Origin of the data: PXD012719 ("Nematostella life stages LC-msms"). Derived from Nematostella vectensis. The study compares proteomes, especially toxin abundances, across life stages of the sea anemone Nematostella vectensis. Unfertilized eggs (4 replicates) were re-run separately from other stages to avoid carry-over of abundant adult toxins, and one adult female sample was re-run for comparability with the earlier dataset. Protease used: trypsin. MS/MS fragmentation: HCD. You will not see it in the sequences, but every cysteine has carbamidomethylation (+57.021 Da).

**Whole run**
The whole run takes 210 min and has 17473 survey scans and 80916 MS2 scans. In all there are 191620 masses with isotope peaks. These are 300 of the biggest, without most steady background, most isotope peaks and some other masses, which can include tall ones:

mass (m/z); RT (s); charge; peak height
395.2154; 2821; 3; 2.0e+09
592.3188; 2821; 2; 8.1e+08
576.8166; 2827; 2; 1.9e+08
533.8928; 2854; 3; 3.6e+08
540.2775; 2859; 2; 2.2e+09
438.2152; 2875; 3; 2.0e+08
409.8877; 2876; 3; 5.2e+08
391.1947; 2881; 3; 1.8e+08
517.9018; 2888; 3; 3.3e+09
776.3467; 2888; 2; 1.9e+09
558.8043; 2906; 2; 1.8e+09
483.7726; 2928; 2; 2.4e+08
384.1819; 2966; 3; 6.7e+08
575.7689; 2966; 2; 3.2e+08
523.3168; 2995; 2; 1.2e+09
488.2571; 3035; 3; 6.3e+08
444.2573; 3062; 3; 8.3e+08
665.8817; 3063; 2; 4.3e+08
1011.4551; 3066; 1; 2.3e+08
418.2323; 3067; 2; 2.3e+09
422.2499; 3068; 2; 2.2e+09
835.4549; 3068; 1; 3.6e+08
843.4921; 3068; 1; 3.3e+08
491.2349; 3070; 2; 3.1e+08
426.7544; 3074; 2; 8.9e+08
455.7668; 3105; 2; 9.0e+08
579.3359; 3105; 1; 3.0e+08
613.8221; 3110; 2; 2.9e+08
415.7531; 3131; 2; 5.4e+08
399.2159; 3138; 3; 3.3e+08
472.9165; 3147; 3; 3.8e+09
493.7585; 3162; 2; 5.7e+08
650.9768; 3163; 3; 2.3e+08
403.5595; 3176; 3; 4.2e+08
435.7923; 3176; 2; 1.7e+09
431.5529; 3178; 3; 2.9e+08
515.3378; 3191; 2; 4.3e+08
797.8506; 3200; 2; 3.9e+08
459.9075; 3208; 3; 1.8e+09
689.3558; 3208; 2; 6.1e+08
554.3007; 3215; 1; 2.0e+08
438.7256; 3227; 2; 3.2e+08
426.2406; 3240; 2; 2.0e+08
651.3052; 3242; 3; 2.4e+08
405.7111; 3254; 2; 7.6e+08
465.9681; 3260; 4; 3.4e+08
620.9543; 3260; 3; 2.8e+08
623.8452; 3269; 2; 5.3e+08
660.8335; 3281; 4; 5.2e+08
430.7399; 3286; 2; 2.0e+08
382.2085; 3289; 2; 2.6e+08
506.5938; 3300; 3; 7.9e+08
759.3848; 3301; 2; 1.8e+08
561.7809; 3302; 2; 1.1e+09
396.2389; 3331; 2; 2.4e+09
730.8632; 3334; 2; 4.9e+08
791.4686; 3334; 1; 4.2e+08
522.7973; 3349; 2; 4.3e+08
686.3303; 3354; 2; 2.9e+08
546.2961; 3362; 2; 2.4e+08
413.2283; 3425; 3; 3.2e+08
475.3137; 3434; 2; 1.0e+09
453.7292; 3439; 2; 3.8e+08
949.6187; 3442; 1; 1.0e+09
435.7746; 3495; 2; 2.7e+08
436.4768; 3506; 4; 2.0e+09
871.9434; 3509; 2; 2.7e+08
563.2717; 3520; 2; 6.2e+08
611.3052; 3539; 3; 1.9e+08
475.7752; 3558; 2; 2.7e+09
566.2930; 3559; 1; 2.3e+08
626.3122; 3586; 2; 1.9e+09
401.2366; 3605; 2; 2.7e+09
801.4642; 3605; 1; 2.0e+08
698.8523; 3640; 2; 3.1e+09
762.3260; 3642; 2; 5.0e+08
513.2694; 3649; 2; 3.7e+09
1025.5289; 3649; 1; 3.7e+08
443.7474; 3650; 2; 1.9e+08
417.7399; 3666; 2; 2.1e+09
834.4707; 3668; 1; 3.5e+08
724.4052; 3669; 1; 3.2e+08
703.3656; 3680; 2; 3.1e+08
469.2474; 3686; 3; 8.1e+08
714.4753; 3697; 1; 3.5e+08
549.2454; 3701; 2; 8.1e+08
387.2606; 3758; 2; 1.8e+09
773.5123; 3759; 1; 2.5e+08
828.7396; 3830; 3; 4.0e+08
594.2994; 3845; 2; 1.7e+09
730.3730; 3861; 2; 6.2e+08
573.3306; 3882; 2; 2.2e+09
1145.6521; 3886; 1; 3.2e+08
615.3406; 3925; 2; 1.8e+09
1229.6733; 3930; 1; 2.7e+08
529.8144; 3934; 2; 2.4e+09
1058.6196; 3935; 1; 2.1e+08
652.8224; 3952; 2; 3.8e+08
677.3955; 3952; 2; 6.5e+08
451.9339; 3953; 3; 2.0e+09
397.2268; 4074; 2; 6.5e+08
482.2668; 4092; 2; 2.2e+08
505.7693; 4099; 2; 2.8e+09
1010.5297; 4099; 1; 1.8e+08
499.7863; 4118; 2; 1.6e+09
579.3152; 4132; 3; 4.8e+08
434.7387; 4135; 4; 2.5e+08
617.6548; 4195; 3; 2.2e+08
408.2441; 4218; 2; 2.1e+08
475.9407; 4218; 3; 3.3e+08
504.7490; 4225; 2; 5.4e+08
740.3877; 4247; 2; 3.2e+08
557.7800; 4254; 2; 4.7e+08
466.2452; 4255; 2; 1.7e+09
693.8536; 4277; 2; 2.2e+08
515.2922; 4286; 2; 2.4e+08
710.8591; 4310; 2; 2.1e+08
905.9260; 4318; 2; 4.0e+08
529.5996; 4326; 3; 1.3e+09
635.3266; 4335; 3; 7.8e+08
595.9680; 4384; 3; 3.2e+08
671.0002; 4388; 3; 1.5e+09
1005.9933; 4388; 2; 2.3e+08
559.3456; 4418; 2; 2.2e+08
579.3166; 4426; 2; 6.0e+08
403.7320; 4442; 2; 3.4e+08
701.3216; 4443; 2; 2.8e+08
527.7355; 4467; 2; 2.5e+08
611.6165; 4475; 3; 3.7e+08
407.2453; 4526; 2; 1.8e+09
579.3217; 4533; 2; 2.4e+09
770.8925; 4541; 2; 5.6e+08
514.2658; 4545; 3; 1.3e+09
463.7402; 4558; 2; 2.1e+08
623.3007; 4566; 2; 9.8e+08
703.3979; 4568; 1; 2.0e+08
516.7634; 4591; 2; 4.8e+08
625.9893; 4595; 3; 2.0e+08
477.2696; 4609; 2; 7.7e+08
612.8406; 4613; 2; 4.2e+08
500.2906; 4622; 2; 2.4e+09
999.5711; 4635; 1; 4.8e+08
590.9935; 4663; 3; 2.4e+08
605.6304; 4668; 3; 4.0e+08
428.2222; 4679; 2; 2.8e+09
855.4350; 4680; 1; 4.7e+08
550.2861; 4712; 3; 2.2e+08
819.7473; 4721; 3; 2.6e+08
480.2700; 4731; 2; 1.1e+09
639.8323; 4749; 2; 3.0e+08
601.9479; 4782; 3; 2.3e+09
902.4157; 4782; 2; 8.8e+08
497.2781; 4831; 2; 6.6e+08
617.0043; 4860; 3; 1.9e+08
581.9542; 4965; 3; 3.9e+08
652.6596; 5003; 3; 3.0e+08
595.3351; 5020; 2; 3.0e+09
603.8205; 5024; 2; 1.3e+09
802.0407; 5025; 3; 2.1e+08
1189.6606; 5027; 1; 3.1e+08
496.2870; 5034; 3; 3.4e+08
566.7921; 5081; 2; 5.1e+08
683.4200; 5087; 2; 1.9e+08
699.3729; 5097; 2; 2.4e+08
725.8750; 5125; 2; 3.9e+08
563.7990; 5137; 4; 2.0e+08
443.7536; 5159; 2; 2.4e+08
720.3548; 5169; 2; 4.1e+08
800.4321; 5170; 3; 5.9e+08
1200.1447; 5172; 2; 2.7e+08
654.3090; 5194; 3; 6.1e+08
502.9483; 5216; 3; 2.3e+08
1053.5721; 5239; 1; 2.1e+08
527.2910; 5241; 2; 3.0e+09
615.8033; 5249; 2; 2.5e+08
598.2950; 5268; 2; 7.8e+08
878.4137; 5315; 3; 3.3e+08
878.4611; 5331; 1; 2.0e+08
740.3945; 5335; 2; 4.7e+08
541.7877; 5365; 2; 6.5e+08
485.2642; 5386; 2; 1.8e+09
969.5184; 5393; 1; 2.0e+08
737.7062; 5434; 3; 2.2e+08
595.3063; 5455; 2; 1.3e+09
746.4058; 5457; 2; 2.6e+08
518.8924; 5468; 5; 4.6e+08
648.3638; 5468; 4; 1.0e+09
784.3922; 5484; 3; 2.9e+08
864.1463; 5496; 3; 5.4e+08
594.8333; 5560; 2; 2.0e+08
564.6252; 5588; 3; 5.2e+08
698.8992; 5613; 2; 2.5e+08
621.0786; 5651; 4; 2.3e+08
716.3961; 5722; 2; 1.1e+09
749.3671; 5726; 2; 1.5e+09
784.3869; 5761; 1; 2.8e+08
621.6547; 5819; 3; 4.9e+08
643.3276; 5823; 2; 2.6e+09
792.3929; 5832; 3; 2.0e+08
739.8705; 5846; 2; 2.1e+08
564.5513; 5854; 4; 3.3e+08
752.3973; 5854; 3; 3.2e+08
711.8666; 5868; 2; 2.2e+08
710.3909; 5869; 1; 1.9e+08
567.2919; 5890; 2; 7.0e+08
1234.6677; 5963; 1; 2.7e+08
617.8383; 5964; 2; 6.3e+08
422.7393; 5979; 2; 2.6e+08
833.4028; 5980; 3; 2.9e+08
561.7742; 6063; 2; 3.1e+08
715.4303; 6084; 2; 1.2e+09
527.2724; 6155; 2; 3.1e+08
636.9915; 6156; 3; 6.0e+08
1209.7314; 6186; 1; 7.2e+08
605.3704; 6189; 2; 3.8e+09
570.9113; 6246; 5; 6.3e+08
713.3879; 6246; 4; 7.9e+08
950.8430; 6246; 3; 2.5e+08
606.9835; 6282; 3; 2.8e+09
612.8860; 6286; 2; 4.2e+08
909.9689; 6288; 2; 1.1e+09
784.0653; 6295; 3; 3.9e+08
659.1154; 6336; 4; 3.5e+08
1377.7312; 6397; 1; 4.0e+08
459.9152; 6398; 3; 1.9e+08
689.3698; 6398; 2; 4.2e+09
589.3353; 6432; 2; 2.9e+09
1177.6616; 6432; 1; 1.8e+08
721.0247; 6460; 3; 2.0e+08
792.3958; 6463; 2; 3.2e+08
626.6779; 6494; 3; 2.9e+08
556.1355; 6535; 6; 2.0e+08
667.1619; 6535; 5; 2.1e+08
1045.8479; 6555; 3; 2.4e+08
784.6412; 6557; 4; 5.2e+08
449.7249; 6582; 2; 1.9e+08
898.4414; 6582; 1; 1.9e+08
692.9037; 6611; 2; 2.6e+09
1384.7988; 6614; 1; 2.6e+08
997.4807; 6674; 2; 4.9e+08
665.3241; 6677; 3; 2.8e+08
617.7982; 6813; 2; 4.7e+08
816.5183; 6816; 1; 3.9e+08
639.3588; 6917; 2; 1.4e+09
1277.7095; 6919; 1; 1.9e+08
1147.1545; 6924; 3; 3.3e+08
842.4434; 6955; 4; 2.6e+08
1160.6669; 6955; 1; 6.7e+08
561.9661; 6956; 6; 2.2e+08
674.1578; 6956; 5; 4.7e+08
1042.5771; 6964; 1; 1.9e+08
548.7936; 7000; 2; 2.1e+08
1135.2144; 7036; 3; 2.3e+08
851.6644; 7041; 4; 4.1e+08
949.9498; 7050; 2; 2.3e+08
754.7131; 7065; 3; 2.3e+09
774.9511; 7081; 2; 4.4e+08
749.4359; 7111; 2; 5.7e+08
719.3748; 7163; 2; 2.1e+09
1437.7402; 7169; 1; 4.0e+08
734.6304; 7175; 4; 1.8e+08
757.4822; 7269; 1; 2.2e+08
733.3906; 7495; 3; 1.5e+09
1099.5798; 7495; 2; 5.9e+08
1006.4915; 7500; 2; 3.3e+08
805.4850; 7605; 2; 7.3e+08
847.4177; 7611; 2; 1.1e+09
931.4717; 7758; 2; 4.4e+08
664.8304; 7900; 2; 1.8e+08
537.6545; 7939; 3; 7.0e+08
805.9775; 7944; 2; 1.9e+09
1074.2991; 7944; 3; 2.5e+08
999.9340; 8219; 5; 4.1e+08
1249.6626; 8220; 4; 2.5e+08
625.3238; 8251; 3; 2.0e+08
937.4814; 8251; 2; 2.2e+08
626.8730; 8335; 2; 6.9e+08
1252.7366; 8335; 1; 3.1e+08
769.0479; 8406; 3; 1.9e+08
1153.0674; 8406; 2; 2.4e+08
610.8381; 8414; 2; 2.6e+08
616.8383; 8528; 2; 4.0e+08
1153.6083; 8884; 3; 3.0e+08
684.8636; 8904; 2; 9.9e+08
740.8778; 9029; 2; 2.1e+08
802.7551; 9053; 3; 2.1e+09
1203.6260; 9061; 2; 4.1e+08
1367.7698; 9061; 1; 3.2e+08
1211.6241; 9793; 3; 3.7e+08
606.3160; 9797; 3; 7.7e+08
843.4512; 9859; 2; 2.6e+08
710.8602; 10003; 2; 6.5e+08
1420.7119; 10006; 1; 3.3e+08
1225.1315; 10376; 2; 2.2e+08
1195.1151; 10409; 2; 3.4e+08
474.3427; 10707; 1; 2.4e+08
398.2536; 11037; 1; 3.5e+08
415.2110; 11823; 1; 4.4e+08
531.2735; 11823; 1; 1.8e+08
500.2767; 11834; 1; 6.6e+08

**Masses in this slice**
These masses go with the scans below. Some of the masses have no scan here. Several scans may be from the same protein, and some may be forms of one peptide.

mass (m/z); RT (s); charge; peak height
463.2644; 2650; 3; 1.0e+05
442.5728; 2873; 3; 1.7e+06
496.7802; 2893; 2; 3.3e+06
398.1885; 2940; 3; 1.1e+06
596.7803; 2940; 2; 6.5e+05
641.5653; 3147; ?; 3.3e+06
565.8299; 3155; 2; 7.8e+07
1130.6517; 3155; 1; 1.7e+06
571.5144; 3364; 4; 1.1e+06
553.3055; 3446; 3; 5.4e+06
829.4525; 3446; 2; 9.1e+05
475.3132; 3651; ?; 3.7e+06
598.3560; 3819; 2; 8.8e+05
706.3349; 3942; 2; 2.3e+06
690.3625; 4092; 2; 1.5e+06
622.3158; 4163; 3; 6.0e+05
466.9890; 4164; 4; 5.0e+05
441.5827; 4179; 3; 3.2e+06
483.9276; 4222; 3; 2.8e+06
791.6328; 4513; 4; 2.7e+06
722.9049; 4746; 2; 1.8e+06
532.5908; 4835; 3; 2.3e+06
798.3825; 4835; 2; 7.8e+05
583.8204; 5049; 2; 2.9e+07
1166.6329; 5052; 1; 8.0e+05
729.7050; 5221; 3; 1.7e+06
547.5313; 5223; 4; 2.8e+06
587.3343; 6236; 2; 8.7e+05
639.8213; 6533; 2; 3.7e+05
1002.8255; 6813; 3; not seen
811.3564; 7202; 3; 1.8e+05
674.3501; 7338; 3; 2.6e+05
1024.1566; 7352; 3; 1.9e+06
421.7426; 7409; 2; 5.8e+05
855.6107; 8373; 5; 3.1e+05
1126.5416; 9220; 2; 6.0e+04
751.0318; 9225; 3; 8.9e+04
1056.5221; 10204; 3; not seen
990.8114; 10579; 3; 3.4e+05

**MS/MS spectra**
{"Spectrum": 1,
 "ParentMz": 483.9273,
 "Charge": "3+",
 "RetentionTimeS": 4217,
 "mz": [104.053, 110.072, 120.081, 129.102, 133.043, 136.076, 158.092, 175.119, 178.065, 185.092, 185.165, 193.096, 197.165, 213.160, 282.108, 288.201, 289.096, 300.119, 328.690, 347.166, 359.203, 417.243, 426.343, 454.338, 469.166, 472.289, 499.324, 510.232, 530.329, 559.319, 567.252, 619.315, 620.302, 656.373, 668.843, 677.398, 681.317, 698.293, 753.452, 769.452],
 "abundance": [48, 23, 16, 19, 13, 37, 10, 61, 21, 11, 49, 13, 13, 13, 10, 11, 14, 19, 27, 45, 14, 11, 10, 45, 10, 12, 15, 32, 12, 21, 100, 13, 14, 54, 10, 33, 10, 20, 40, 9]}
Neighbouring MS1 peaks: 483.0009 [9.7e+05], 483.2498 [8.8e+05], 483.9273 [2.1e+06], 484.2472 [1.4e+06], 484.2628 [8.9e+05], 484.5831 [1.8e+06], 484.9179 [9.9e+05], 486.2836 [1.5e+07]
Best match: LVDDHTLPSLSPR, 99%
What each peak is: 110.072: immonium H, 158.092: y1-NH3+, 175.119: y1+, 185.165: a2+, 213.160: b2+, 328.690: y6++, 359.203: y3+, 469.166: internal-DDHT, 472.289: y4+, 559.319: y5+, 619.315: y11++, 656.373: y6+, 668.843: y12++, 681.317: b6+, 769.452: y7+

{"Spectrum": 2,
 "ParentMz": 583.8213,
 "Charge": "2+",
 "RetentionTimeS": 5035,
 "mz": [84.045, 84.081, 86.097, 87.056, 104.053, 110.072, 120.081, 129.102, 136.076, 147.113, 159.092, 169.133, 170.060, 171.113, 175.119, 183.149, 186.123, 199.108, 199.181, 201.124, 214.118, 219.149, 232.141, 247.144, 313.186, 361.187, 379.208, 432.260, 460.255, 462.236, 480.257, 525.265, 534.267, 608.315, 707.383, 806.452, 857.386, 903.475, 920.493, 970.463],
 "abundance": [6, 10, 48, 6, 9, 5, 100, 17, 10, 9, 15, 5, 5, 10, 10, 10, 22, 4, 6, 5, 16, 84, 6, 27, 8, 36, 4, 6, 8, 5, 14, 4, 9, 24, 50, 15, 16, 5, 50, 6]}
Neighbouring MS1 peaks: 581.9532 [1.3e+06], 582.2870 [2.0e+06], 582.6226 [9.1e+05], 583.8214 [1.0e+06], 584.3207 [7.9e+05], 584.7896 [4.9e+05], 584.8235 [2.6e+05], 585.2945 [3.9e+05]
Best match: FVNVVQTFGR, 99%
What each peak is: 84.045: immonium Q-NH3, 87.056: immonium N, 120.081: immonium F, 175.119: y1+, 186.123: internal-VN-CO, 214.118: internal-VN, 219.149: a2+, 232.141: y2+, 247.144: b2+, 313.186: internal-VNV, 361.187: b3+, 379.208: y3+, 432.260: a4+, 460.255: b4+, 480.257: y4+, 608.315: y5+, 707.383: y6+, 806.452: y7+, 903.475: y8-NH3+, 920.493: y8+

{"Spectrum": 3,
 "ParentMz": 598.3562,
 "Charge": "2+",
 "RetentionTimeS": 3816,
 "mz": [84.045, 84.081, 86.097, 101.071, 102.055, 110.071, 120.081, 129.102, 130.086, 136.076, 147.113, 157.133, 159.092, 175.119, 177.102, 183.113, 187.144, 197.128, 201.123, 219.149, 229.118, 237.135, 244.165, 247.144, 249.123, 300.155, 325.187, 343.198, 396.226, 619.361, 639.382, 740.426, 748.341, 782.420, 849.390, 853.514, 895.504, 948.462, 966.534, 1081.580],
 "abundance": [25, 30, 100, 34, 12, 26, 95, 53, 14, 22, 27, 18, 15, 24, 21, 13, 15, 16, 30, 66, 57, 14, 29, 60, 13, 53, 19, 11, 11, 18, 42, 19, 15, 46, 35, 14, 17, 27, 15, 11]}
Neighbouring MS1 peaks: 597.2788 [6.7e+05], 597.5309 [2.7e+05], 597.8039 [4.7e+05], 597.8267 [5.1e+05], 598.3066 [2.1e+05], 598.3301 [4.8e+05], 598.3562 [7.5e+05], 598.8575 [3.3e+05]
Best match: LTQLTPGLQPK, 99%
What each peak is: 84.045: immonium Q-NH3, 84.081: immonium K-NH3, 86.097: immonium L/I, 101.071: immonium Q, 129.102: y1-H2O+, 130.086: y1-NH3+, 147.113: y1+, 187.144: a2+, 197.128: b2-H2O+, 244.165: y2+, 325.187: b3-H2O+, 343.198: b3+, 396.226: internal-PGLQ, 639.382: y6+, 740.426: y7+, 853.514: y8+

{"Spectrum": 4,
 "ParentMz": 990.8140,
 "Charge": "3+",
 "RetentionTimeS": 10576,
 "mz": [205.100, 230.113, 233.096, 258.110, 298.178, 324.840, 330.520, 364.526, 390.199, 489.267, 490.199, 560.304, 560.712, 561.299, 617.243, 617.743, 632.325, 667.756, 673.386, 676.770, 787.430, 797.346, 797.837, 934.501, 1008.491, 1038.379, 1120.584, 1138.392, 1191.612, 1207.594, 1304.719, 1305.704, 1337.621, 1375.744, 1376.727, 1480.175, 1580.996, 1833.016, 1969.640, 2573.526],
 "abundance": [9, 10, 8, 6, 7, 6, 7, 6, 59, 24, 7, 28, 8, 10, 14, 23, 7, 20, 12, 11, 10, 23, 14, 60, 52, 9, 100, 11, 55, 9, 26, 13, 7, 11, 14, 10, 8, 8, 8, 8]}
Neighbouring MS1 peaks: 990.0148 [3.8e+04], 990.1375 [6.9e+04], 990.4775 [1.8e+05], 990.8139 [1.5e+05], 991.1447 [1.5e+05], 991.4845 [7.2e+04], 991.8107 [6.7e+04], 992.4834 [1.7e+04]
Best match: TMQEMDDDATLTQLALAWFNLAVGGEK via the M+2 peak, 98%
What each peak is: 205.100: a2+, 230.113: internal-TQ, 233.096: b2+, 258.110: internal-QE, 390.199: y4+, 489.267: y5+, 490.199: b4+, 560.304: y6+, 673.386: y7+, 787.430: y8+, 934.501: y9+, 1120.584: y10+, 1138.392: b10+, 1191.612: y11+, 1304.719: y12+, 1375.744: y13+

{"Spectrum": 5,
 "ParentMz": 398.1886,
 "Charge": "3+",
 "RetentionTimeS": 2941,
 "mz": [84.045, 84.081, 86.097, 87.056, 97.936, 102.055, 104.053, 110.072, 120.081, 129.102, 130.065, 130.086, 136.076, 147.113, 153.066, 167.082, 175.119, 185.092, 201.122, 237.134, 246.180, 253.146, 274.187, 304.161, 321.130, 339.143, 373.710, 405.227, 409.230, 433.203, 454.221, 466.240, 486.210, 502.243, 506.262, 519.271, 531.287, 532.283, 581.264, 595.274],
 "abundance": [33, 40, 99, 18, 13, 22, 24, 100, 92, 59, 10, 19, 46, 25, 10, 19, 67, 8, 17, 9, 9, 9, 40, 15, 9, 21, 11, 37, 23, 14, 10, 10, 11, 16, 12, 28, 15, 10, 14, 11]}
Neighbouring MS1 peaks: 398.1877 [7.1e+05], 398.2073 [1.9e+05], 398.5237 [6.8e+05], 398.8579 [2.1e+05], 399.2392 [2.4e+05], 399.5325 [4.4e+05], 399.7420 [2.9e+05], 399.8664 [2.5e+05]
Best match: SNHFSTNMVR, 99%
What each peak is: 87.056: immonium N, 104.053: immonium M, 110.072: immonium H, 120.081: immonium F, 175.119: y1+, 274.187: y2+, 321.130: b3-H2O+, 339.143: b3+, 405.227: y3+, 486.210: b4+, 502.243: y4-NH3+, 519.271: y4+

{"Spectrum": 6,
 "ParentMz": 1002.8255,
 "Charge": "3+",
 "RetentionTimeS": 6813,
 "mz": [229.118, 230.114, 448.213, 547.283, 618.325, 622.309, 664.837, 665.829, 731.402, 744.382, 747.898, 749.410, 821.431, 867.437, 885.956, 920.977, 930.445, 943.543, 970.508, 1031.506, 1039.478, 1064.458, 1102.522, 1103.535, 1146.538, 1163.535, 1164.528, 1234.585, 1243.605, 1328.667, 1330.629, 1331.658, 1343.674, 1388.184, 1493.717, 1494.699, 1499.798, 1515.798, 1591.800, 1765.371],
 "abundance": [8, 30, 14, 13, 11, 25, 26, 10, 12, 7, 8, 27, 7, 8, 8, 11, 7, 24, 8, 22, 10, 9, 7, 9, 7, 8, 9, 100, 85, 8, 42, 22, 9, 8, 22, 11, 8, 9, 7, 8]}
Best match: TQISGEKQEVIDLAYSPDGGWLAVASDR via the M+1 peak, 90%
What each peak is: 229.118: internal-EV, 230.114: b2+, 448.213: y4+, 547.283: y5+, 618.325: y6+, 622.309: y12++, 664.837: b12++, 665.829: y13++, 731.402: y7+, 744.382: b7+, 747.898: b14-H2O++, 1146.538: y11+, 1243.605: y12+, 1328.667: b12+, 1330.629: y13+, 1493.717: y14+

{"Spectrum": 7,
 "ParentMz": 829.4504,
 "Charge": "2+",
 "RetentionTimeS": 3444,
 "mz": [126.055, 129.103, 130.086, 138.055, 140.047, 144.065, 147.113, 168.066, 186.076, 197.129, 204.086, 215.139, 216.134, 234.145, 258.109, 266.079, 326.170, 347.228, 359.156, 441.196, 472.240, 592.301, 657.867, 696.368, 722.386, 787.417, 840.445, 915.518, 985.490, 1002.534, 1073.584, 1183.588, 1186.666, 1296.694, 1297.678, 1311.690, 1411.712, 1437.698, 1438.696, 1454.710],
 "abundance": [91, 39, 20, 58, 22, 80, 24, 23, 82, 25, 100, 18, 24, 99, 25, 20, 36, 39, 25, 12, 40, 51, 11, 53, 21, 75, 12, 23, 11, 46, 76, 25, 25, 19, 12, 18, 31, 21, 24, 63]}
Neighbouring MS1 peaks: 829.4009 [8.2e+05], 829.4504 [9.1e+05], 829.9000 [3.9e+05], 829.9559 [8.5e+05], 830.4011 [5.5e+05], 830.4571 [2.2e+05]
Best match: LTEQLASKPDEVISK, 99%
What each peak is: 129.103: y1-H2O+, 130.086: y1-NH3+, 147.113: y1+, 197.129: b2-H2O+, 215.139: b2+, 216.134: y2-H2O+, 234.145: y2+, 258.109: internal-EQ, 326.170: b3-H2O+, 347.228: y3+, 359.156: internal-TEQ, 441.196: internal-PDEV, 472.240: b4+, 657.867: y12++, 722.386: y13++, 787.417: y7+, 915.518: y8+, 1002.534: y9+, 1073.584: y10+, 1186.666: y11+, 1311.690: b12+

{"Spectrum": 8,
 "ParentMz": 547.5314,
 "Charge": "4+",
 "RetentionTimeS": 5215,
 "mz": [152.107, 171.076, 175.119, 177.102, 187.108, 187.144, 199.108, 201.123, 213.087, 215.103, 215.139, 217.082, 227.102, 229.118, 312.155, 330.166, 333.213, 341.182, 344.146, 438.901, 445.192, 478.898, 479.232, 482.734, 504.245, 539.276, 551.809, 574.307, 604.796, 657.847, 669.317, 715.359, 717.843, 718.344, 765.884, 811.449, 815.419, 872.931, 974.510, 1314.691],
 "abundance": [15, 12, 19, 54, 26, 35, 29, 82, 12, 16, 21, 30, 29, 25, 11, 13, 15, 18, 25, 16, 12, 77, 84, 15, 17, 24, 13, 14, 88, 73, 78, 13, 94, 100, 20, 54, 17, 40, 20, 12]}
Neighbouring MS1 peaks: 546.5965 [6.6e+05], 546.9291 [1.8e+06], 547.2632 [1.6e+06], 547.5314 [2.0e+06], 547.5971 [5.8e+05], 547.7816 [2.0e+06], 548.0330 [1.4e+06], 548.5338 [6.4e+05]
Best match: LTDIDVTDPDKYPHMLSVK, 99%
What each peak is: 187.144: a2+, 215.139: b2+, 312.155: b3-H2O+, 330.166: b3+, 333.213: y3+, 341.182: internal-PDK, 344.146: internal-DID, 438.901: y11+++, 445.192: internal-TDID, 504.245: internal-PDKY, 551.809: y9++, 657.847: y11++, 715.359: y12++, 765.884: y13++, 811.449: y7+, 815.419: y14++, 872.931: y15++, 974.510: y8+, 1314.691: y11+

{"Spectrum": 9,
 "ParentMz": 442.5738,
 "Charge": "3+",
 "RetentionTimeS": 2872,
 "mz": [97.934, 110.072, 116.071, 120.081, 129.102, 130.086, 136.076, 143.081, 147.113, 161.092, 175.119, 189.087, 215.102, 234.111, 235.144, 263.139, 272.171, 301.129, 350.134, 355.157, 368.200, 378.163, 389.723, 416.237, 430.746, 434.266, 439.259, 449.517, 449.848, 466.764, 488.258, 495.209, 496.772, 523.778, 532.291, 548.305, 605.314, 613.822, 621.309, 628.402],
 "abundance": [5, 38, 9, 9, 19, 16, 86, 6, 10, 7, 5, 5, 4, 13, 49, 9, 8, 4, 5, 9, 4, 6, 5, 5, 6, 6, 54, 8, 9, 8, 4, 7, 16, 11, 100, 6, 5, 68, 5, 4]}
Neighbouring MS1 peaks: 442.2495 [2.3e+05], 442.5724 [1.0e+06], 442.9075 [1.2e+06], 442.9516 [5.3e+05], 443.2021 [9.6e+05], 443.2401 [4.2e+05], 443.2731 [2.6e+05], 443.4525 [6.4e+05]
Best match: VYADVNVHRPR, 99%
What each peak is: 110.072: immonium H, 136.076: immonium Y, 175.119: y1+, 215.102: internal-DV, 235.144: a2+, 263.139: b2+, 272.171: y2+, 350.134: internal-YAD, 389.723: y6++, 430.746: y7-NH3++, 439.259: y7++, 488.258: y8-NH3++, 496.772: y8++, 523.778: y9-NH3++, 532.291: y9++, 548.305: y4-NH3+, 605.314: y10-NH3++, 613.822: y10++

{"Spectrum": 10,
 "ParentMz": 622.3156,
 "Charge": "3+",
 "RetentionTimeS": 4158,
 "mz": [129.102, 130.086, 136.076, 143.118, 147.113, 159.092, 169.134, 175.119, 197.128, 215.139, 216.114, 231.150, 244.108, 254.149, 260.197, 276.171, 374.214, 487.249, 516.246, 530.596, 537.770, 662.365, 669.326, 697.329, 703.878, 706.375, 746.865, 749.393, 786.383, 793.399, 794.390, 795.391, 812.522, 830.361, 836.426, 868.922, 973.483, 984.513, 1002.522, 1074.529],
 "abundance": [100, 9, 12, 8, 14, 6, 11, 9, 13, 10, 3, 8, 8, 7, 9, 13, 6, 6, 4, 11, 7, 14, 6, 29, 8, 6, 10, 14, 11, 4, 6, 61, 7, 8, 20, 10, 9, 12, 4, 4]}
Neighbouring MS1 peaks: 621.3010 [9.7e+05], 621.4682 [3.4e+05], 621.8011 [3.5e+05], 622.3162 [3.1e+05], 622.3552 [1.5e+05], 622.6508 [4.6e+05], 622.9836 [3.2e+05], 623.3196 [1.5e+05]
Best match: KFPVGFDTHSSPVQYR, 99%
What each peak is: 136.076: immonium Y, 169.134: internal-PV-CO, 175.119: y1+, 197.128: internal-PV, 254.149: internal-PVG, 276.171: b2+, 487.249: y8++, 516.246: internal-PVGFD, 530.596: y14+++, 537.770: y9++, 662.365: y5+, 697.329: y12++, 746.865: y13++, 749.393: y6+, 786.383: y14-H2O++, 795.391: y14++, 836.426: y7+, 868.922: y15++, 973.483: y8+, 1074.529: y9+

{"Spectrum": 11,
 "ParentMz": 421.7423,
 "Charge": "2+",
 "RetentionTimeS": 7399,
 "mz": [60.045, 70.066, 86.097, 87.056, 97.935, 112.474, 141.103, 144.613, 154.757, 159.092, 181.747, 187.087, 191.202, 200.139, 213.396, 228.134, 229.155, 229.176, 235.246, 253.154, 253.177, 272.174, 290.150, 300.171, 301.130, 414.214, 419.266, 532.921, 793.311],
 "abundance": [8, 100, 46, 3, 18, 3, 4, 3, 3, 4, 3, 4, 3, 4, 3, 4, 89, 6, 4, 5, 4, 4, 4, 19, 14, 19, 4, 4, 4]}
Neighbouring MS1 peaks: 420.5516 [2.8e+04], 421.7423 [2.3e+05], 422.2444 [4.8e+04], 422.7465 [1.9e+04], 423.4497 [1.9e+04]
Best match: LWNISPL, 50%
What each peak is: 60.045: immonium S, 70.066: immonium P, 86.097: immonium L/I, 87.056: immonium N, 159.092: immonium W, 200.139: internal-NI-CO, 228.134: internal-NI, 229.155: y2+, 272.174: a2+, 300.171: b2+, 301.130: internal-WN, 414.214: b3+

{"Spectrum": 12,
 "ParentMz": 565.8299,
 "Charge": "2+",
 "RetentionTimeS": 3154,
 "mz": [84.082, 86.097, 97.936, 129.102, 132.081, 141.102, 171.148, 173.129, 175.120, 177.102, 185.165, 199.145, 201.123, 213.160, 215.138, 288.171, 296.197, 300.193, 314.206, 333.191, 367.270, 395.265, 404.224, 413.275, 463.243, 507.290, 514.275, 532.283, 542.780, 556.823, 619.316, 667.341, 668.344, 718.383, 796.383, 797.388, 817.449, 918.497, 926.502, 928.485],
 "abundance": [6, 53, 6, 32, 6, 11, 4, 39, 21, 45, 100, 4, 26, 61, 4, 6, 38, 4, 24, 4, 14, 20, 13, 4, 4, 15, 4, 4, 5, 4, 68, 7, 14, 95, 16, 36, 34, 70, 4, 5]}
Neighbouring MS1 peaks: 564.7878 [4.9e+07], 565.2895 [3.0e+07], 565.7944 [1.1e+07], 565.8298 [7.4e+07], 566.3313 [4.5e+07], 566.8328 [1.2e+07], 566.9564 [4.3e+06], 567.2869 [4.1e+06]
Best match: VLTVVSQTQR, 99%
What each peak is: 86.097: immonium L/I, 171.148: internal-VV-CO, 173.129: internal-TV-CO, 175.120: y1+, 185.165: a2+, 199.145: internal-VV, 201.123: internal-TV, 213.160: b2+, 215.138: internal-LT, 296.197: b3-H2O+, 300.193: internal-TVV, 314.206: b3+, 395.265: b4-H2O+, 404.224: y3+, 413.275: b4+, 507.290: y9-H2O++, 514.275: y4-H2O+, 532.283: y4+, 556.823: prec-H2O++, 619.316: y5+, 718.383: y6+, 817.449: y7+, 918.497: y8+

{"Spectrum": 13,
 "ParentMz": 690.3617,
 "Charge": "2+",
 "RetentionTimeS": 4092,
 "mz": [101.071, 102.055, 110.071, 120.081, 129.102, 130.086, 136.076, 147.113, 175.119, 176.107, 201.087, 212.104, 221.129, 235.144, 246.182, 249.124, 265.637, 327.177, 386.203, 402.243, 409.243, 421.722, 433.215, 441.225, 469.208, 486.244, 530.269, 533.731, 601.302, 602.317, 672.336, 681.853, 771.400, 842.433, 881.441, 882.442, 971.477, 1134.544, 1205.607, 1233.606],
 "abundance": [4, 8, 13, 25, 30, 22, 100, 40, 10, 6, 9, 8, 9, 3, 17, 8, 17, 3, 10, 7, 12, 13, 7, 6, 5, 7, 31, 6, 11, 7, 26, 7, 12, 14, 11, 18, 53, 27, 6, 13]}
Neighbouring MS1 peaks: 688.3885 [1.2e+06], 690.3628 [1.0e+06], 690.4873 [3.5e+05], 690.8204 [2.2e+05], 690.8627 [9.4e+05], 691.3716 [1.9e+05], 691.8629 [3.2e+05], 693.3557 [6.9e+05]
Best match: RDTVEAVAEYVK, 99%
What each peak is: 102.055: immonium E, 129.102: y1-H2O+, 130.086: y1-NH3+, 136.076: immonium Y, 147.113: y1+, 201.087: internal-EA, 246.182: y2+, 386.203: b7++, 409.243: y3+, 421.722: b8++, 486.244: b9++, 672.336: b6+, 681.853: prec-NH3++, 771.400: b7+, 842.433: b8+, 971.477: b9+, 1134.544: b10+, 1205.607: y11-H2O+, 1233.606: b11+

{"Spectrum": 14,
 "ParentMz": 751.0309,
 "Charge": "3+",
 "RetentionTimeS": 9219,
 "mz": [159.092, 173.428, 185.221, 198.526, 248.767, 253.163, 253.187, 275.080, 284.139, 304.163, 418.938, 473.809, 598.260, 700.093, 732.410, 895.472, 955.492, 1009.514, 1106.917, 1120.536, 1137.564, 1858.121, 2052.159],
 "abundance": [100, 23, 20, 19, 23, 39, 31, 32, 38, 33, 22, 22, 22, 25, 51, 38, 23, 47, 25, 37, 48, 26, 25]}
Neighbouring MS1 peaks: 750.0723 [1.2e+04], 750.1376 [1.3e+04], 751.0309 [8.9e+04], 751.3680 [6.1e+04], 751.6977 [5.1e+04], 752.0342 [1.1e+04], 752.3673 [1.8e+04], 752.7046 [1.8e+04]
Best match: NCPWVASLWQNYMLALER, 90%
What each peak is: 159.092: immonium W, 275.080: b2+, 284.139: internal-PW, 304.163: y2+, 732.410: y6+, 895.472: y7+, 1009.514: y8+, 1120.536: y9-NH3+, 1137.564: y9+

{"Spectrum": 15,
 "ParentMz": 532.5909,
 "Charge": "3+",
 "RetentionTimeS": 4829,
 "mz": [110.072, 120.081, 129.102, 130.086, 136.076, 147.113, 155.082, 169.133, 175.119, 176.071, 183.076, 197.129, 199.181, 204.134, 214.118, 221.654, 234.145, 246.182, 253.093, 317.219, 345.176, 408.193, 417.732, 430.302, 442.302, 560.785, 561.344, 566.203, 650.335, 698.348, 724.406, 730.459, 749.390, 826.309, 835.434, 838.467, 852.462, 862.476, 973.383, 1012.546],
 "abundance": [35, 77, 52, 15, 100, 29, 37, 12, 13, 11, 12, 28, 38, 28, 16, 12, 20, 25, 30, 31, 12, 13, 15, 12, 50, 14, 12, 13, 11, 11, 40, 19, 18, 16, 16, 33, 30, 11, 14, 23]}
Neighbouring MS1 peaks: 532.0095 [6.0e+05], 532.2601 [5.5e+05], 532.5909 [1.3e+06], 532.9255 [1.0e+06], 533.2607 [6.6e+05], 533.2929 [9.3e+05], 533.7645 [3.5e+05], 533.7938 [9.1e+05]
Best match: EAMDHPYFYPVVK, 90%
What each peak is: 110.072: immonium H, 120.081: immonium F, 129.102: y1-H2O+, 130.086: y1-NH3+, 136.076: immonium Y, 147.113: y1+, 169.133: internal-PV-CO, 183.076: b2-H2O+, 197.129: internal-PV, 221.654: y4++, 246.182: y2+, 253.093: internal-DH, 408.193: internal-PYF, 442.302: y4+, 566.203: b5-H2O+, 698.348: y11++, 826.309: b7-H2O+, 973.383: b8-H2O+, 1012.546: y8+

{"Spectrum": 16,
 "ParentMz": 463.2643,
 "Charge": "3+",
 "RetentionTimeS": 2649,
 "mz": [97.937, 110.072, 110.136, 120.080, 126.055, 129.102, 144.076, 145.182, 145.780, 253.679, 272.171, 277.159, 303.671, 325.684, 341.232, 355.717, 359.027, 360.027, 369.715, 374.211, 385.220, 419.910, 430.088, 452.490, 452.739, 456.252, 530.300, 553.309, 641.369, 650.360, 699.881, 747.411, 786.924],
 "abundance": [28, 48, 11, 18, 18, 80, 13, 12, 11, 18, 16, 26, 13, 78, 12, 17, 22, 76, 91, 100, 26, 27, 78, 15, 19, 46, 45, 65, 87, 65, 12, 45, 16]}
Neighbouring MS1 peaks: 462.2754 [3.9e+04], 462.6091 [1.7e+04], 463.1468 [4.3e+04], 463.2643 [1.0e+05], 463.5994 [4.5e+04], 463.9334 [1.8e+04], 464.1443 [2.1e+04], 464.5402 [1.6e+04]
Best match: RVEQKPPPPPSR, 90%
What each peak is: 120.080: b2-NH3++, 277.159: y5++, 325.684: y6++, 369.715: b6++, 374.211: y7++, 385.220: b3+, 456.252: y4+, 553.309: y5+, 641.369: b5+, 650.360: y6+, 747.411: y7+

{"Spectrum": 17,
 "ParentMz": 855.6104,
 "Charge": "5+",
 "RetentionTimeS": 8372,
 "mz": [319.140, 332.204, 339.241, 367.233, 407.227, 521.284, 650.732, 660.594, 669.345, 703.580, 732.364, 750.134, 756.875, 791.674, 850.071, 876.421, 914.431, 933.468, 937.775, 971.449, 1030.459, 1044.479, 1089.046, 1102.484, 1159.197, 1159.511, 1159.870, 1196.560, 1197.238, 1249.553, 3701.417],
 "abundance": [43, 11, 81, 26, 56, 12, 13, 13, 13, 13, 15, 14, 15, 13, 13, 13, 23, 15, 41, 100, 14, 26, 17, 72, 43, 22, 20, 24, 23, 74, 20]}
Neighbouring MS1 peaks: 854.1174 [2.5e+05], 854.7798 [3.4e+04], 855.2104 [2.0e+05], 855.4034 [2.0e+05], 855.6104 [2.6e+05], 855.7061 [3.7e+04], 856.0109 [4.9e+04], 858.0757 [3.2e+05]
Best match: GPLVN[Deamidated]GFLCLATEAHDDDGLPHTLEHLVFMGSEQYPYK via the M+2 peak, 30%; alternatively GPLVNGFLCLATEAHDDDGLPHTLEHLVFMGSEQYPYK via the M+3 peak, 30%
What each peak is, taking the likeliest candidate: 339.241: a4+, 367.233: b4+, 407.227: y3+, 914.431: y7+, 937.775: b26+++, 971.449: y8+, 1102.484: y9+, 1249.553: y10+

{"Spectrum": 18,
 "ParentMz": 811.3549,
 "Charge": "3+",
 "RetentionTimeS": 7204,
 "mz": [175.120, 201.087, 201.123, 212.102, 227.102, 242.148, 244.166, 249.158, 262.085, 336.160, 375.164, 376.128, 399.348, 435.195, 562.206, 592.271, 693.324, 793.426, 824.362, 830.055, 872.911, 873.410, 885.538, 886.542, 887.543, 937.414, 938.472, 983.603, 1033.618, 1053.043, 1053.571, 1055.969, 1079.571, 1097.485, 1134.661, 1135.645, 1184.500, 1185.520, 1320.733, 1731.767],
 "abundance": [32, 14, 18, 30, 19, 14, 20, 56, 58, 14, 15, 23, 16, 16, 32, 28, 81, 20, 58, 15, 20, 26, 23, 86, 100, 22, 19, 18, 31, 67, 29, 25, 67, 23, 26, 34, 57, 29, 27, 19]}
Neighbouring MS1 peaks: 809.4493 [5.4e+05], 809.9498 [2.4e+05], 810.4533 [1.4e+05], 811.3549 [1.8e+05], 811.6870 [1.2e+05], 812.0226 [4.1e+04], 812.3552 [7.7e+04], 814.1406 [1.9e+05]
Best match: TCNWIQAPNYSCLMTGSWDK, 90%
What each peak is: 262.085: b2+, 375.164: internal-PNY, 376.128: b3+, 562.206: b4+, 592.271: y5+, 693.324: y6+, 824.362: y7+, 1097.485: y9+, 1184.500: y10+

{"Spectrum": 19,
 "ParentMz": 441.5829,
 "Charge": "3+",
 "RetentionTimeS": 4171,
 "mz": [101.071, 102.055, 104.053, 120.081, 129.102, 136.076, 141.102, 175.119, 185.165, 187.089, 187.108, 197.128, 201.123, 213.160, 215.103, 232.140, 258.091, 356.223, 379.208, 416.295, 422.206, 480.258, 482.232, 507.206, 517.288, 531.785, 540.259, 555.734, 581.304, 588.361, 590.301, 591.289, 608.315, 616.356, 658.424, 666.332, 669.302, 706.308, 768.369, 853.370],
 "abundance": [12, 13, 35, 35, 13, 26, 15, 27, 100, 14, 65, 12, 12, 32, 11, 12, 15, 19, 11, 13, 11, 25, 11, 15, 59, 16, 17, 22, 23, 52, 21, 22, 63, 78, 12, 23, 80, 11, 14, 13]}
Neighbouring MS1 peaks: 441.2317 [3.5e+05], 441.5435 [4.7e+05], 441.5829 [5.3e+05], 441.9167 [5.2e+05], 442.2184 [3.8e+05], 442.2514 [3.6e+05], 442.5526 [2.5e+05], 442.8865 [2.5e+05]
Against scan 2, this peptide measures about 156.10 Da heavier. Shared peaks include scan 2's y1+, y2+, y3+, y4+ and y5+. Shifted by that mass: that scan's b3+ to 517.288 (b4+ here), b4+ to 616.356 (b5+ here).
Best match: RFVNVVQTFGR, 99%
What each peak is: 101.071: immonium Q, 120.081: immonium F, 175.119: y1+, 232.140: y2+, 379.208: y3+, 480.258: y4+, 517.288: b4+, 588.361: a5+, 590.301: y5-H2O+, 591.289: y5-NH3+, 608.315: y5+, 616.356: b5+

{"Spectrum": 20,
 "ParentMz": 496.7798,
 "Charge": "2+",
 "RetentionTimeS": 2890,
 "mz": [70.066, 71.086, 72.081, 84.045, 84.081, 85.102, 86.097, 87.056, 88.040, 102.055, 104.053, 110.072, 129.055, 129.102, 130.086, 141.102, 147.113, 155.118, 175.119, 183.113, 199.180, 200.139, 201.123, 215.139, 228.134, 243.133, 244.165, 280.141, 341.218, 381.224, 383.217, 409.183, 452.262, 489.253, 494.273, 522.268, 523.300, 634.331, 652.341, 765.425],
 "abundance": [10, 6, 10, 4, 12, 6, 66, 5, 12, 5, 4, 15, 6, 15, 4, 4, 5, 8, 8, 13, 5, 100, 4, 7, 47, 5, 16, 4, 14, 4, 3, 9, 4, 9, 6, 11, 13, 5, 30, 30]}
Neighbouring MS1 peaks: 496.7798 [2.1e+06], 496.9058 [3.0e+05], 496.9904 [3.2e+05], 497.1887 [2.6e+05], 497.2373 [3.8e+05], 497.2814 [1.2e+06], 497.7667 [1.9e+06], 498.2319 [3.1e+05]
Best match: NLIEAAHPK, 99%
What each peak is: 70.066: immonium P, 84.045: immonium E-H2O, 84.081: immonium K-NH3, 86.097: immonium L/I, 87.056: a1+, 102.055: immonium E, 110.072: immonium H, 129.102: y1-H2O+, 130.086: y1-NH3+, 147.113: y1+, 200.139: a2+, 215.139: internal-IE-CO, 228.134: b2+, 243.133: internal-IE, 244.165: y2+, 280.141: internal-AAH, 341.218: b3+, 381.224: y3+, 383.217: y7++, 409.183: internal-EAAH, 452.262: y4+, 523.300: y5+, 634.331: y6-H2O+, 652.341: y6+, 765.425: y7+

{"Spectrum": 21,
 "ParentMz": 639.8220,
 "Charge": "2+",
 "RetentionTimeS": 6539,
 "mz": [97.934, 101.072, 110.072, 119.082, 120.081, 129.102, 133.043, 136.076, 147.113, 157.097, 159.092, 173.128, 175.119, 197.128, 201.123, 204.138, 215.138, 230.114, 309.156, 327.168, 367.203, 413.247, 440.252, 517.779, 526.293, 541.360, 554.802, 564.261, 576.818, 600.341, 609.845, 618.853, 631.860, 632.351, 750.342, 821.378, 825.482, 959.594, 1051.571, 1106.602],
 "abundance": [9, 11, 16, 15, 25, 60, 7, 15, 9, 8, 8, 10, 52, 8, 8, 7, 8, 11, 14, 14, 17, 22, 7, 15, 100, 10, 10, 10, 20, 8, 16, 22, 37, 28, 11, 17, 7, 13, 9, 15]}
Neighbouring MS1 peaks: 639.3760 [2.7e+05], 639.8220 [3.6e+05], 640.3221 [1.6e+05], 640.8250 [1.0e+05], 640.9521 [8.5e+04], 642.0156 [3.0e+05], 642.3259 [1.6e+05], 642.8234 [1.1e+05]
Best match: [Carbamyl]-ITSIAWSQDSK, 45%
What each peak is: 101.072: immonium Q, 129.102: a1+, 147.113: y1+, 157.097: b1+, 159.092: immonium W, 327.168: b3-H2O+, 440.252: b4-H2O+, 564.261: y5+, 750.342: y6+, 821.378: y7+

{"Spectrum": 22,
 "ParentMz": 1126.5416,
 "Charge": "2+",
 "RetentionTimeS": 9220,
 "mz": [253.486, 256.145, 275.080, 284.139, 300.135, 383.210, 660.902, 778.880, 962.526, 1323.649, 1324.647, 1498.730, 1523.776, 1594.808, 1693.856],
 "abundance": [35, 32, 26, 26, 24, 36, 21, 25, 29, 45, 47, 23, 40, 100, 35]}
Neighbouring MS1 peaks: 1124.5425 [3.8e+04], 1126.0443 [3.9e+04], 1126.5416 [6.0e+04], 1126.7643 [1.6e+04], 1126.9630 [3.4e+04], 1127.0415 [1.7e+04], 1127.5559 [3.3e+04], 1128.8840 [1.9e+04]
Best match: NCPWVASLWQNYMLALER via the M+1 peak, 90%
What each peak is: 256.145: internal-PW-CO, 275.080: b2+, 284.139: internal-PW, 383.210: internal-PWV, 1323.649: y10+, 1324.647: y10+ M+1, 1523.776: y12+, 1594.808: y13+, 1693.856: y14+

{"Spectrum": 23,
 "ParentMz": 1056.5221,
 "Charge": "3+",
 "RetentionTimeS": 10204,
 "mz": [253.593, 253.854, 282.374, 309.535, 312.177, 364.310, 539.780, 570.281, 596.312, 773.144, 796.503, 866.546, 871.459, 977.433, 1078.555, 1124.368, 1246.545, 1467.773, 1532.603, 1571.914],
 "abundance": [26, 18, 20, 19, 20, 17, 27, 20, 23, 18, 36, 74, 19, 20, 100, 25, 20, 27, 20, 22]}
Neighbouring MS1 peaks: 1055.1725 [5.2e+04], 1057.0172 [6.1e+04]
Best match: SFPLTEELWLSWIEDELPLACIPDHR via the M+1 peak, 60%
What each peak is: 312.177: y2+, 539.780: y9++, 570.281: internal-PLTEE, 596.312: y10++, 1078.555: y9+

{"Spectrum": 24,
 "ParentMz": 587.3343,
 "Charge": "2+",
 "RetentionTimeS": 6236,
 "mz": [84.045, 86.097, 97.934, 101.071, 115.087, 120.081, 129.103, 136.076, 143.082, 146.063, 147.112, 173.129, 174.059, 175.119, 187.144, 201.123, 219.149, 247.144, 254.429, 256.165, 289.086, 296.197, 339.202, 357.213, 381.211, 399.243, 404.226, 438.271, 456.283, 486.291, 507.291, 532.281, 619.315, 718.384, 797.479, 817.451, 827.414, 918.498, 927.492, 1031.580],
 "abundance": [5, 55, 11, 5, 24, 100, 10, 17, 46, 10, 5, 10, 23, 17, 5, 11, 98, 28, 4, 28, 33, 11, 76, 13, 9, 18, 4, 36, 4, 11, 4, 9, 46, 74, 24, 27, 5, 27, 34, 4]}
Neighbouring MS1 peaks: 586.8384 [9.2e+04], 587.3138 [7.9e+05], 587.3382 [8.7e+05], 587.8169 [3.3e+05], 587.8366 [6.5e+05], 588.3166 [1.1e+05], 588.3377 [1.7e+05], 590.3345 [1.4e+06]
Against scan 12, this peptide measures about 43.01 Da heavier. Shared peaks include that scan's y1+, y3+, y4+, y5+, y6+, y7+ and y8+. Moved by the same mass: that scan's b2+ to 256.165, b3+ to 357.213, b4+ to 456.283.
Best match: [Carbamyl]-VLTVVSQTQR, 90%
What each peak is: 84.045: immonium Q-NH3, 86.097: immonium L/I, 101.071: immonium Q, 115.087: a1+, 143.082: b1+, 173.129: internal-TV-CO, 175.119: y1+, 201.123: internal-TV, 256.165: b2+, 339.202: b3-H2O+, 357.213: b3+, 404.226: y3+, 438.271: b4-H2O+, 456.283: b4+, 507.291: y9-H2O++, 532.281: y4+, 619.315: y5+, 718.384: y6+, 817.451: y7+, 918.498: y8+, 1031.580: y9+

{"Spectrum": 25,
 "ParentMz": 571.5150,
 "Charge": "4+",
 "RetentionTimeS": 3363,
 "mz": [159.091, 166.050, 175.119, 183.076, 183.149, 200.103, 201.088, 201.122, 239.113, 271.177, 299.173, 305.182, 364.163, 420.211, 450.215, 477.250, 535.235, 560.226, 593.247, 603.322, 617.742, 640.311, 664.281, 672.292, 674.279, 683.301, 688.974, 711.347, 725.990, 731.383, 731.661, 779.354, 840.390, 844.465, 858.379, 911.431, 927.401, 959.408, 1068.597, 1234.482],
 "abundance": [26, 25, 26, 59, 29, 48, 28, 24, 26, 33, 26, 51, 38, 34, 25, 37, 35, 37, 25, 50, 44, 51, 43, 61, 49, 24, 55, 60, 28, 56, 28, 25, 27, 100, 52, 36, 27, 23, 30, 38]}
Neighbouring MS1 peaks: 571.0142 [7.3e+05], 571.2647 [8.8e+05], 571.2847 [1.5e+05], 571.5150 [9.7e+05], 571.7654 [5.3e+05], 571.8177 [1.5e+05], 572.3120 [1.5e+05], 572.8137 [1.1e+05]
Best match: AQQTHTGPILDCTWHDDGTK via the M+2 peak, 99%
What each peak is: 159.091: immonium W, 183.076: b2-NH3+, 200.103: b2+, 305.182: y3+, 420.211: y4+, 535.235: y5+, 560.226: y9++, 617.742: y10++, 672.292: y6+, 674.279: y11++, 779.354: y13++, 858.379: y7+, 959.408: y8+, 1234.482: y10+

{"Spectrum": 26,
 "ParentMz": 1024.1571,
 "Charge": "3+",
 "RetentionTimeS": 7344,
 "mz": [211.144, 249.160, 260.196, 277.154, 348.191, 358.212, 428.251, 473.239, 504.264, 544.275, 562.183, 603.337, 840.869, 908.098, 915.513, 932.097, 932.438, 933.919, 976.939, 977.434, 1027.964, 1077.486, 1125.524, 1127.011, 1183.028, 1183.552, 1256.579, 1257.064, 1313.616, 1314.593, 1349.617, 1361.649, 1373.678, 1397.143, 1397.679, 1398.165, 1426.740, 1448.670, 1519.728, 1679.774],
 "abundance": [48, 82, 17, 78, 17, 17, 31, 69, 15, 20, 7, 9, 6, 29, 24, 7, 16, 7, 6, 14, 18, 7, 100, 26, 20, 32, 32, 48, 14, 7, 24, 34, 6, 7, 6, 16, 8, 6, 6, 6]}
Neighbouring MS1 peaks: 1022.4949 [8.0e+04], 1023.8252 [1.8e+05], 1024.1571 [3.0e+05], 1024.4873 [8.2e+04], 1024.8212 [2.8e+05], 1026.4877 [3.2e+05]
Best match: YLAPLFDPVTSWCAVCCNPSKVDEIK via the M+1 peak, 99%
What each peak is: 211.144: internal-PL, 249.160: a2+, 260.196: y2+, 277.154: b2+, 348.191: b3+, 358.212: internal-PLF, 473.239: internal-PLFD, 504.264: y4+, 603.337: y5+, 908.098: y23+++, 915.513: y8+, 976.939: y16++, 977.434: y16++ M+1, 1125.524: y19++, 1183.028: y20++, 1256.579: y21++, 1349.617: y11+, 1361.649: y23++, 1397.143: y24++, 1448.670: y12+, 1519.728: y13+, 1679.774: y14+

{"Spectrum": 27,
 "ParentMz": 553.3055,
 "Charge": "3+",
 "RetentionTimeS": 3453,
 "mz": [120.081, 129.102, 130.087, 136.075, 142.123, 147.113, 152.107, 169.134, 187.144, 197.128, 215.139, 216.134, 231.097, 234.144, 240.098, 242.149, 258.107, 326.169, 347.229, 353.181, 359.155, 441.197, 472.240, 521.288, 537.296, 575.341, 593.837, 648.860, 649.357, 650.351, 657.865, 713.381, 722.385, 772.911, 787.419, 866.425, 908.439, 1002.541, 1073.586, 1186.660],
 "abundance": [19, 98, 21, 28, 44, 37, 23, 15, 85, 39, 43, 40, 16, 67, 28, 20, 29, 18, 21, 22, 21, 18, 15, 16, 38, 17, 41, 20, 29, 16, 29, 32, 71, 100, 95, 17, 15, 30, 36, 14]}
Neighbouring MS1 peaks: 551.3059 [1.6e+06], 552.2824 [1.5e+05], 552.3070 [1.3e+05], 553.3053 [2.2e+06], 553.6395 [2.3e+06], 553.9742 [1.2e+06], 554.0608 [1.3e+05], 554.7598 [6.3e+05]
The same neutral mass as scan 7, at another charge and at about the same time. Shared peaks include that scan's y2+, y3+, y7+, y9+, y10+, y11+, y12++ and y13++.
Best match: LTEQLASKPDEVISK, 99%
What each peak is: 129.102: y1-H2O+, 130.087: y1-NH3+, 147.113: y1+, 187.144: a2+, 197.128: b2-H2O+, 215.139: b2+, 216.134: y2-H2O+, 231.097: internal-TE, 234.144: y2+, 240.098: internal-EQ-H2O, 242.149: internal-QL, 258.107: internal-EQ, 326.169: b3-H2O+, 347.229: y3+, 359.155: internal-TEQ, 441.197: internal-PDEV, 472.240: b4+, 537.296: y10++, 575.341: y5+, 593.837: y11++, 648.860: y12-H2O++, 649.357: y12-NH3++, 657.865: y12++, 713.381: y13-H2O++, 722.385: y13++, 772.911: y14++, 787.419: y7+, 1002.541: y9+, 1073.586: y10+, 1186.660: y11+

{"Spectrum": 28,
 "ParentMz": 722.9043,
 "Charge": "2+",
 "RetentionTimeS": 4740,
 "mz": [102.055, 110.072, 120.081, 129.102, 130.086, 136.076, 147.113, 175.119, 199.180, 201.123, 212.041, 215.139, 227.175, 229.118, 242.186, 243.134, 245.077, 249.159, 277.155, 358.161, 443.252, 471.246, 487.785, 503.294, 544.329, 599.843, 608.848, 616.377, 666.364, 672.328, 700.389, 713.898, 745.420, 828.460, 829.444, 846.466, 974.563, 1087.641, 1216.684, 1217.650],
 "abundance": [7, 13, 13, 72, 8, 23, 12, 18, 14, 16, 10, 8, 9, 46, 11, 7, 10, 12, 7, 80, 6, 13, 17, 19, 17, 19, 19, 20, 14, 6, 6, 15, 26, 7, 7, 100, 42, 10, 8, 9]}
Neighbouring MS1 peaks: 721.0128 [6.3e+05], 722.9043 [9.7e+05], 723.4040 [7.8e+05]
Best match: LDELKTELSQLR, 99%
What each peak is: 102.055: immonium E, 175.119: y1+, 201.123: a2+, 215.139: internal-EL-CO, 229.118: b2+, 242.186: internal-LK, 243.134: internal-EL, 245.077: internal-DE, 358.161: b3+, 443.252: a4+, 471.246: b4+, 487.785: y8++, 503.294: y4+, 544.329: y9++, 599.843: y10-H2O++, 608.848: y10++, 616.377: y5+, 666.364: y11++, 700.389: b6+, 713.898: prec-H2O++, 745.420: y6+, 828.460: y7-H2O+, 846.466: y7+, 974.563: y8+, 1087.641: y9+, 1216.684: y10+

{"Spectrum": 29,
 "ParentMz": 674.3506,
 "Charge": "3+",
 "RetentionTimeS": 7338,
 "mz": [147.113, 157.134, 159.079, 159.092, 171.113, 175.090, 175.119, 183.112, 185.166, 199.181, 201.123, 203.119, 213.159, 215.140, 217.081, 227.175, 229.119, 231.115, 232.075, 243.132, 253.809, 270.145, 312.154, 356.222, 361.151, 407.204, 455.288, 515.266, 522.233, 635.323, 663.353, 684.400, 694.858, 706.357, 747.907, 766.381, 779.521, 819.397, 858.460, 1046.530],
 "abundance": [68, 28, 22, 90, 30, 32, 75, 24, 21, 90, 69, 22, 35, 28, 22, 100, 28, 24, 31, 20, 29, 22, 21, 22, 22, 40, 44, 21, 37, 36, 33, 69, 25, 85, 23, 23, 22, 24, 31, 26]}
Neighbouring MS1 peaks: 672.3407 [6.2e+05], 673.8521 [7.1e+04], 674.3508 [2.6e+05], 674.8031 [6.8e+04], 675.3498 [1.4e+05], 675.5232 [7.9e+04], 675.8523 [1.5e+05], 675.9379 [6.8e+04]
Best match: IIEVISSIADGSEALDMTR via the M+1 peak, 90%
What each peak is: 175.119: y1+, 199.181: a2+, 227.175: b2+, 356.222: b3+, 407.204: y3+, 455.288: b4+, 522.233: y4+, 635.323: y5+, 706.357: y6+

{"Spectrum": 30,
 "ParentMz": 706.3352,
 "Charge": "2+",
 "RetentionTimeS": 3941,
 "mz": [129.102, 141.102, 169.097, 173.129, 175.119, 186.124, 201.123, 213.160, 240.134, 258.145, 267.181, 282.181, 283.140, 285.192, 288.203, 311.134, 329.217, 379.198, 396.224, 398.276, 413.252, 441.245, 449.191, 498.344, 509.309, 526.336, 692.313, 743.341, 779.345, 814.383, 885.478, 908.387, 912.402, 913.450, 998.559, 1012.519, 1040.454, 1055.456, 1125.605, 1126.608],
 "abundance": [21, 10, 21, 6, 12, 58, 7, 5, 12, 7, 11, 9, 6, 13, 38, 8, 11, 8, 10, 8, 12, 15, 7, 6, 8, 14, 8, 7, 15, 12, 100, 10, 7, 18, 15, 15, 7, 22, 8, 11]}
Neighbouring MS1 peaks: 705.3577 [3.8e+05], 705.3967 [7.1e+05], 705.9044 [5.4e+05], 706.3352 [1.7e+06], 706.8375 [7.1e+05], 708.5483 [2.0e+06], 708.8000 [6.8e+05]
Best match: ISGVFESGSVGGCR, 99%
What each peak is: 173.129: a2+, 175.119: y1+, 201.123: b2+, 240.134: b3-H2O+, 258.145: b3+, 449.191: y4+, 692.313: y7+, 779.345: y8+, 908.387: y9+, 1055.456: y10+

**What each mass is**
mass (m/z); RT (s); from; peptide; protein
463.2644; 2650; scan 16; RVEQKPPPPPSR; U2A'/phosphoprotein 32 family A C-terminal domain-containing protein (A7RTT8)
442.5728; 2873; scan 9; VYADVNVHRPR; non-specific serine/threonine protein kinase (A7S3V6)
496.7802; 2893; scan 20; NLIEAAHPK; Actin-interacting protein 1 (A7RZB4)
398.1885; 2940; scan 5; SNHFSTNMVR; Peptidase M16 C-terminal domain-containing protein (A7SQB7)
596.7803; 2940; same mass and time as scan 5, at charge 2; SNHFSTNMVR; Peptidase M16 C-terminal domain-containing protein (A7SQB7)
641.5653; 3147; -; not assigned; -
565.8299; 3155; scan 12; VLTVVSQTQR; Large ribosomal subunit protein uL29 (A7SQT2)
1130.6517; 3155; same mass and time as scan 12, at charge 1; VLTVVSQTQR; Large ribosomal subunit protein uL29 (A7SQT2)
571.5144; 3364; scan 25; AQQTHTGPILDCTWHDDGTK via the M+2 peak; mRNA export factor (A7RMB7)
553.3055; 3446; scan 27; LTEQLASKPDEVISK; Peptidase M16 C-terminal domain-containing protein (A7SQB7)
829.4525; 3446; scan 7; LTEQLASKPDEVISK; Peptidase M16 C-terminal domain-containing protein (A7SQB7)
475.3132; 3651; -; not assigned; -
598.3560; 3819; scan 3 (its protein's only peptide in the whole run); LTQLTPGLQPK; Nucleoporin Nup159/Nup146 N-terminal domain-containing protein (A7SYI5) (rests on one peptide)
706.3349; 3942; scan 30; ISGVFESGSVGGCR; phosphoethanolamine N-methyltransferase (A7SJF3)
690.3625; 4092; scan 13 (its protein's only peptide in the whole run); RDTVEAVAEYVK; Uncharacterized protein (A7REY8) (rests on one peptide)
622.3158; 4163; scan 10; KFPVGFDTHSSPVQYR; MRH domain-containing protein (A7RIP3)
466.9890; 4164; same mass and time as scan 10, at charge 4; KFPVGFDTHSSPVQYR; MRH domain-containing protein (A7RIP3)
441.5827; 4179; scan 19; RFVNVVQTFGR; Ubiquitin-like domain-containing protein (A7SSR0)
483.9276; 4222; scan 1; LVDDHTLPSLSPR; Heparanase (A7SUG9)
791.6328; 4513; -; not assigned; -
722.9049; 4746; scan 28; LDELKTELSQLR; Large ribosomal subunit protein uL29 (A7SQT2)
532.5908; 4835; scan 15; EAMDHPYFYPVVK; non-specific serine/threonine protein kinase (A7S3V6)
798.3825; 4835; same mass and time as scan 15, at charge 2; EAMDHPYFYPVVK; non-specific serine/threonine protein kinase (A7S3V6)
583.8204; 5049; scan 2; FVNVVQTFGR; Ubiquitin-like domain-containing protein (A7SSR0)
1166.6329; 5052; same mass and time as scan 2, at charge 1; FVNVVQTFGR; Ubiquitin-like domain-containing protein (A7SSR0)
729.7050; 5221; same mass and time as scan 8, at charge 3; LTDIDVTDPDKYPHMLSVK; U6 snRNA-associated Sm-like protein LSm2 (A7SNR1)
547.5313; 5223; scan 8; LTDIDVTDPDKYPHMLSVK; U6 snRNA-associated Sm-like protein LSm2 (A7SNR1)
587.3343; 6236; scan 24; [Carbamyl]-VLTVVSQTQR; Large ribosomal subunit protein uL29 (A7SQT2)
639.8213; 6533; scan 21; [Carbamyl]-ITSIAWSQDSK (only a guess); Actin-interacting protein 1 (A7RZB4), if the peptide is right
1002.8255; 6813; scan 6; TQISGEKQEVIDLAYSPDGGWLAVASDR via the M+1 peak; Actin-interacting protein 1 (A7RZB4)
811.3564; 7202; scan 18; TCNWIQAPNYSCLMTGSWDK; mRNA export factor (A7RMB7)
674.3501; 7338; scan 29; IIEVISSIADGSEALDMTR via the M+1 peak; Peptidase M16 C-terminal domain-containing protein (A7SQB7)
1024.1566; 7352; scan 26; YLAPLFDPVTSWCAVCCNPSKVDEIK via the M+1 peak; Peptidase M16 C-terminal domain-containing protein (A7SQB7)
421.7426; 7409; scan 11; LWNISPL (uncertain); Actin-interacting protein 1 (A7RZB4), if the peptide is right
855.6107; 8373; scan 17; GPLVN[Deamidated]GFLCLATEAHDDDGLPHTLEHLVFMGSEQYPYK via the M+2 peak (only a guess); Peptidase M16 C-terminal domain-containing protein (A7SQB7), if the peptide is right
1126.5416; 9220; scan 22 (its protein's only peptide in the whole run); NCPWVASLWQNYMLALER via the M+1 peak; RRM domain-containing protein (A7SFY3) (rests on one peptide)
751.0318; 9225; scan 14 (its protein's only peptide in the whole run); NCPWVASLWQNYMLALER; RRM domain-containing protein (A7SFY3) (rests on one peptide)
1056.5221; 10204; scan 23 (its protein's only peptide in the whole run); SFPLTEELWLSWIEDELPLACIPDHR via the M+1 peak (uncertain); RRM domain-containing protein (A7SFY3), if the peptide is right (rests on one peptide)
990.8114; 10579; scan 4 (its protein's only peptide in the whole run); TMQEMDDDATLTQLALAWFNLAVGGEK via the M+2 peak; Coatomer subunit epsilon (A7SPR7) (rests on one peptide)

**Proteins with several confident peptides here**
- Scans 2 and 19: 2 peptides of Ubiquitin-like domain-containing protein (NEMVEDRAFT_v1g193152, A7SSR0). These scans cover residues 115-125 of its 134 residues.
- Scans 5, 7, 26, 27 and 29: 4 peptides of Peptidase M16 C-terminal domain-containing protein (NEMVEDRAFT_v1g246739, A7SQB7). These scans cover residues 391-409, 734-743, 751-765 and 996-1021 of its 1084 residues. Scan 17 may belong here too.
- Scans 6 and 20: 2 peptides of Actin-interacting protein 1 (NEMVEDRAFT_v1g164461, A7RZB4). These scans cover residues 483-510 and 567-575 of its 606 residues. Scans 11 and 21 may belong here too.
- Scans 9 and 15: 2 peptides of non-specific serine/threonine protein kinase (NEMVEDRAFT_v1g166091, A7S3V6). These scans cover residues 12-22 and 318-330 of its 371 residues.
- Scans 12, 24 and 28: 2 peptides of Large ribosomal subunit protein uL29 (NEMVEDRAFT_v1g246818, A7SQT2). These scans cover residues 21-32 and 57-66 of its 123 residues.
- Scans 18 and 25: 2 peptides of mRNA export factor (NEMVEDRAFT_v1g199227, A7RMB7). These scans cover residues 50-69 and 101-120 of its 335 residues.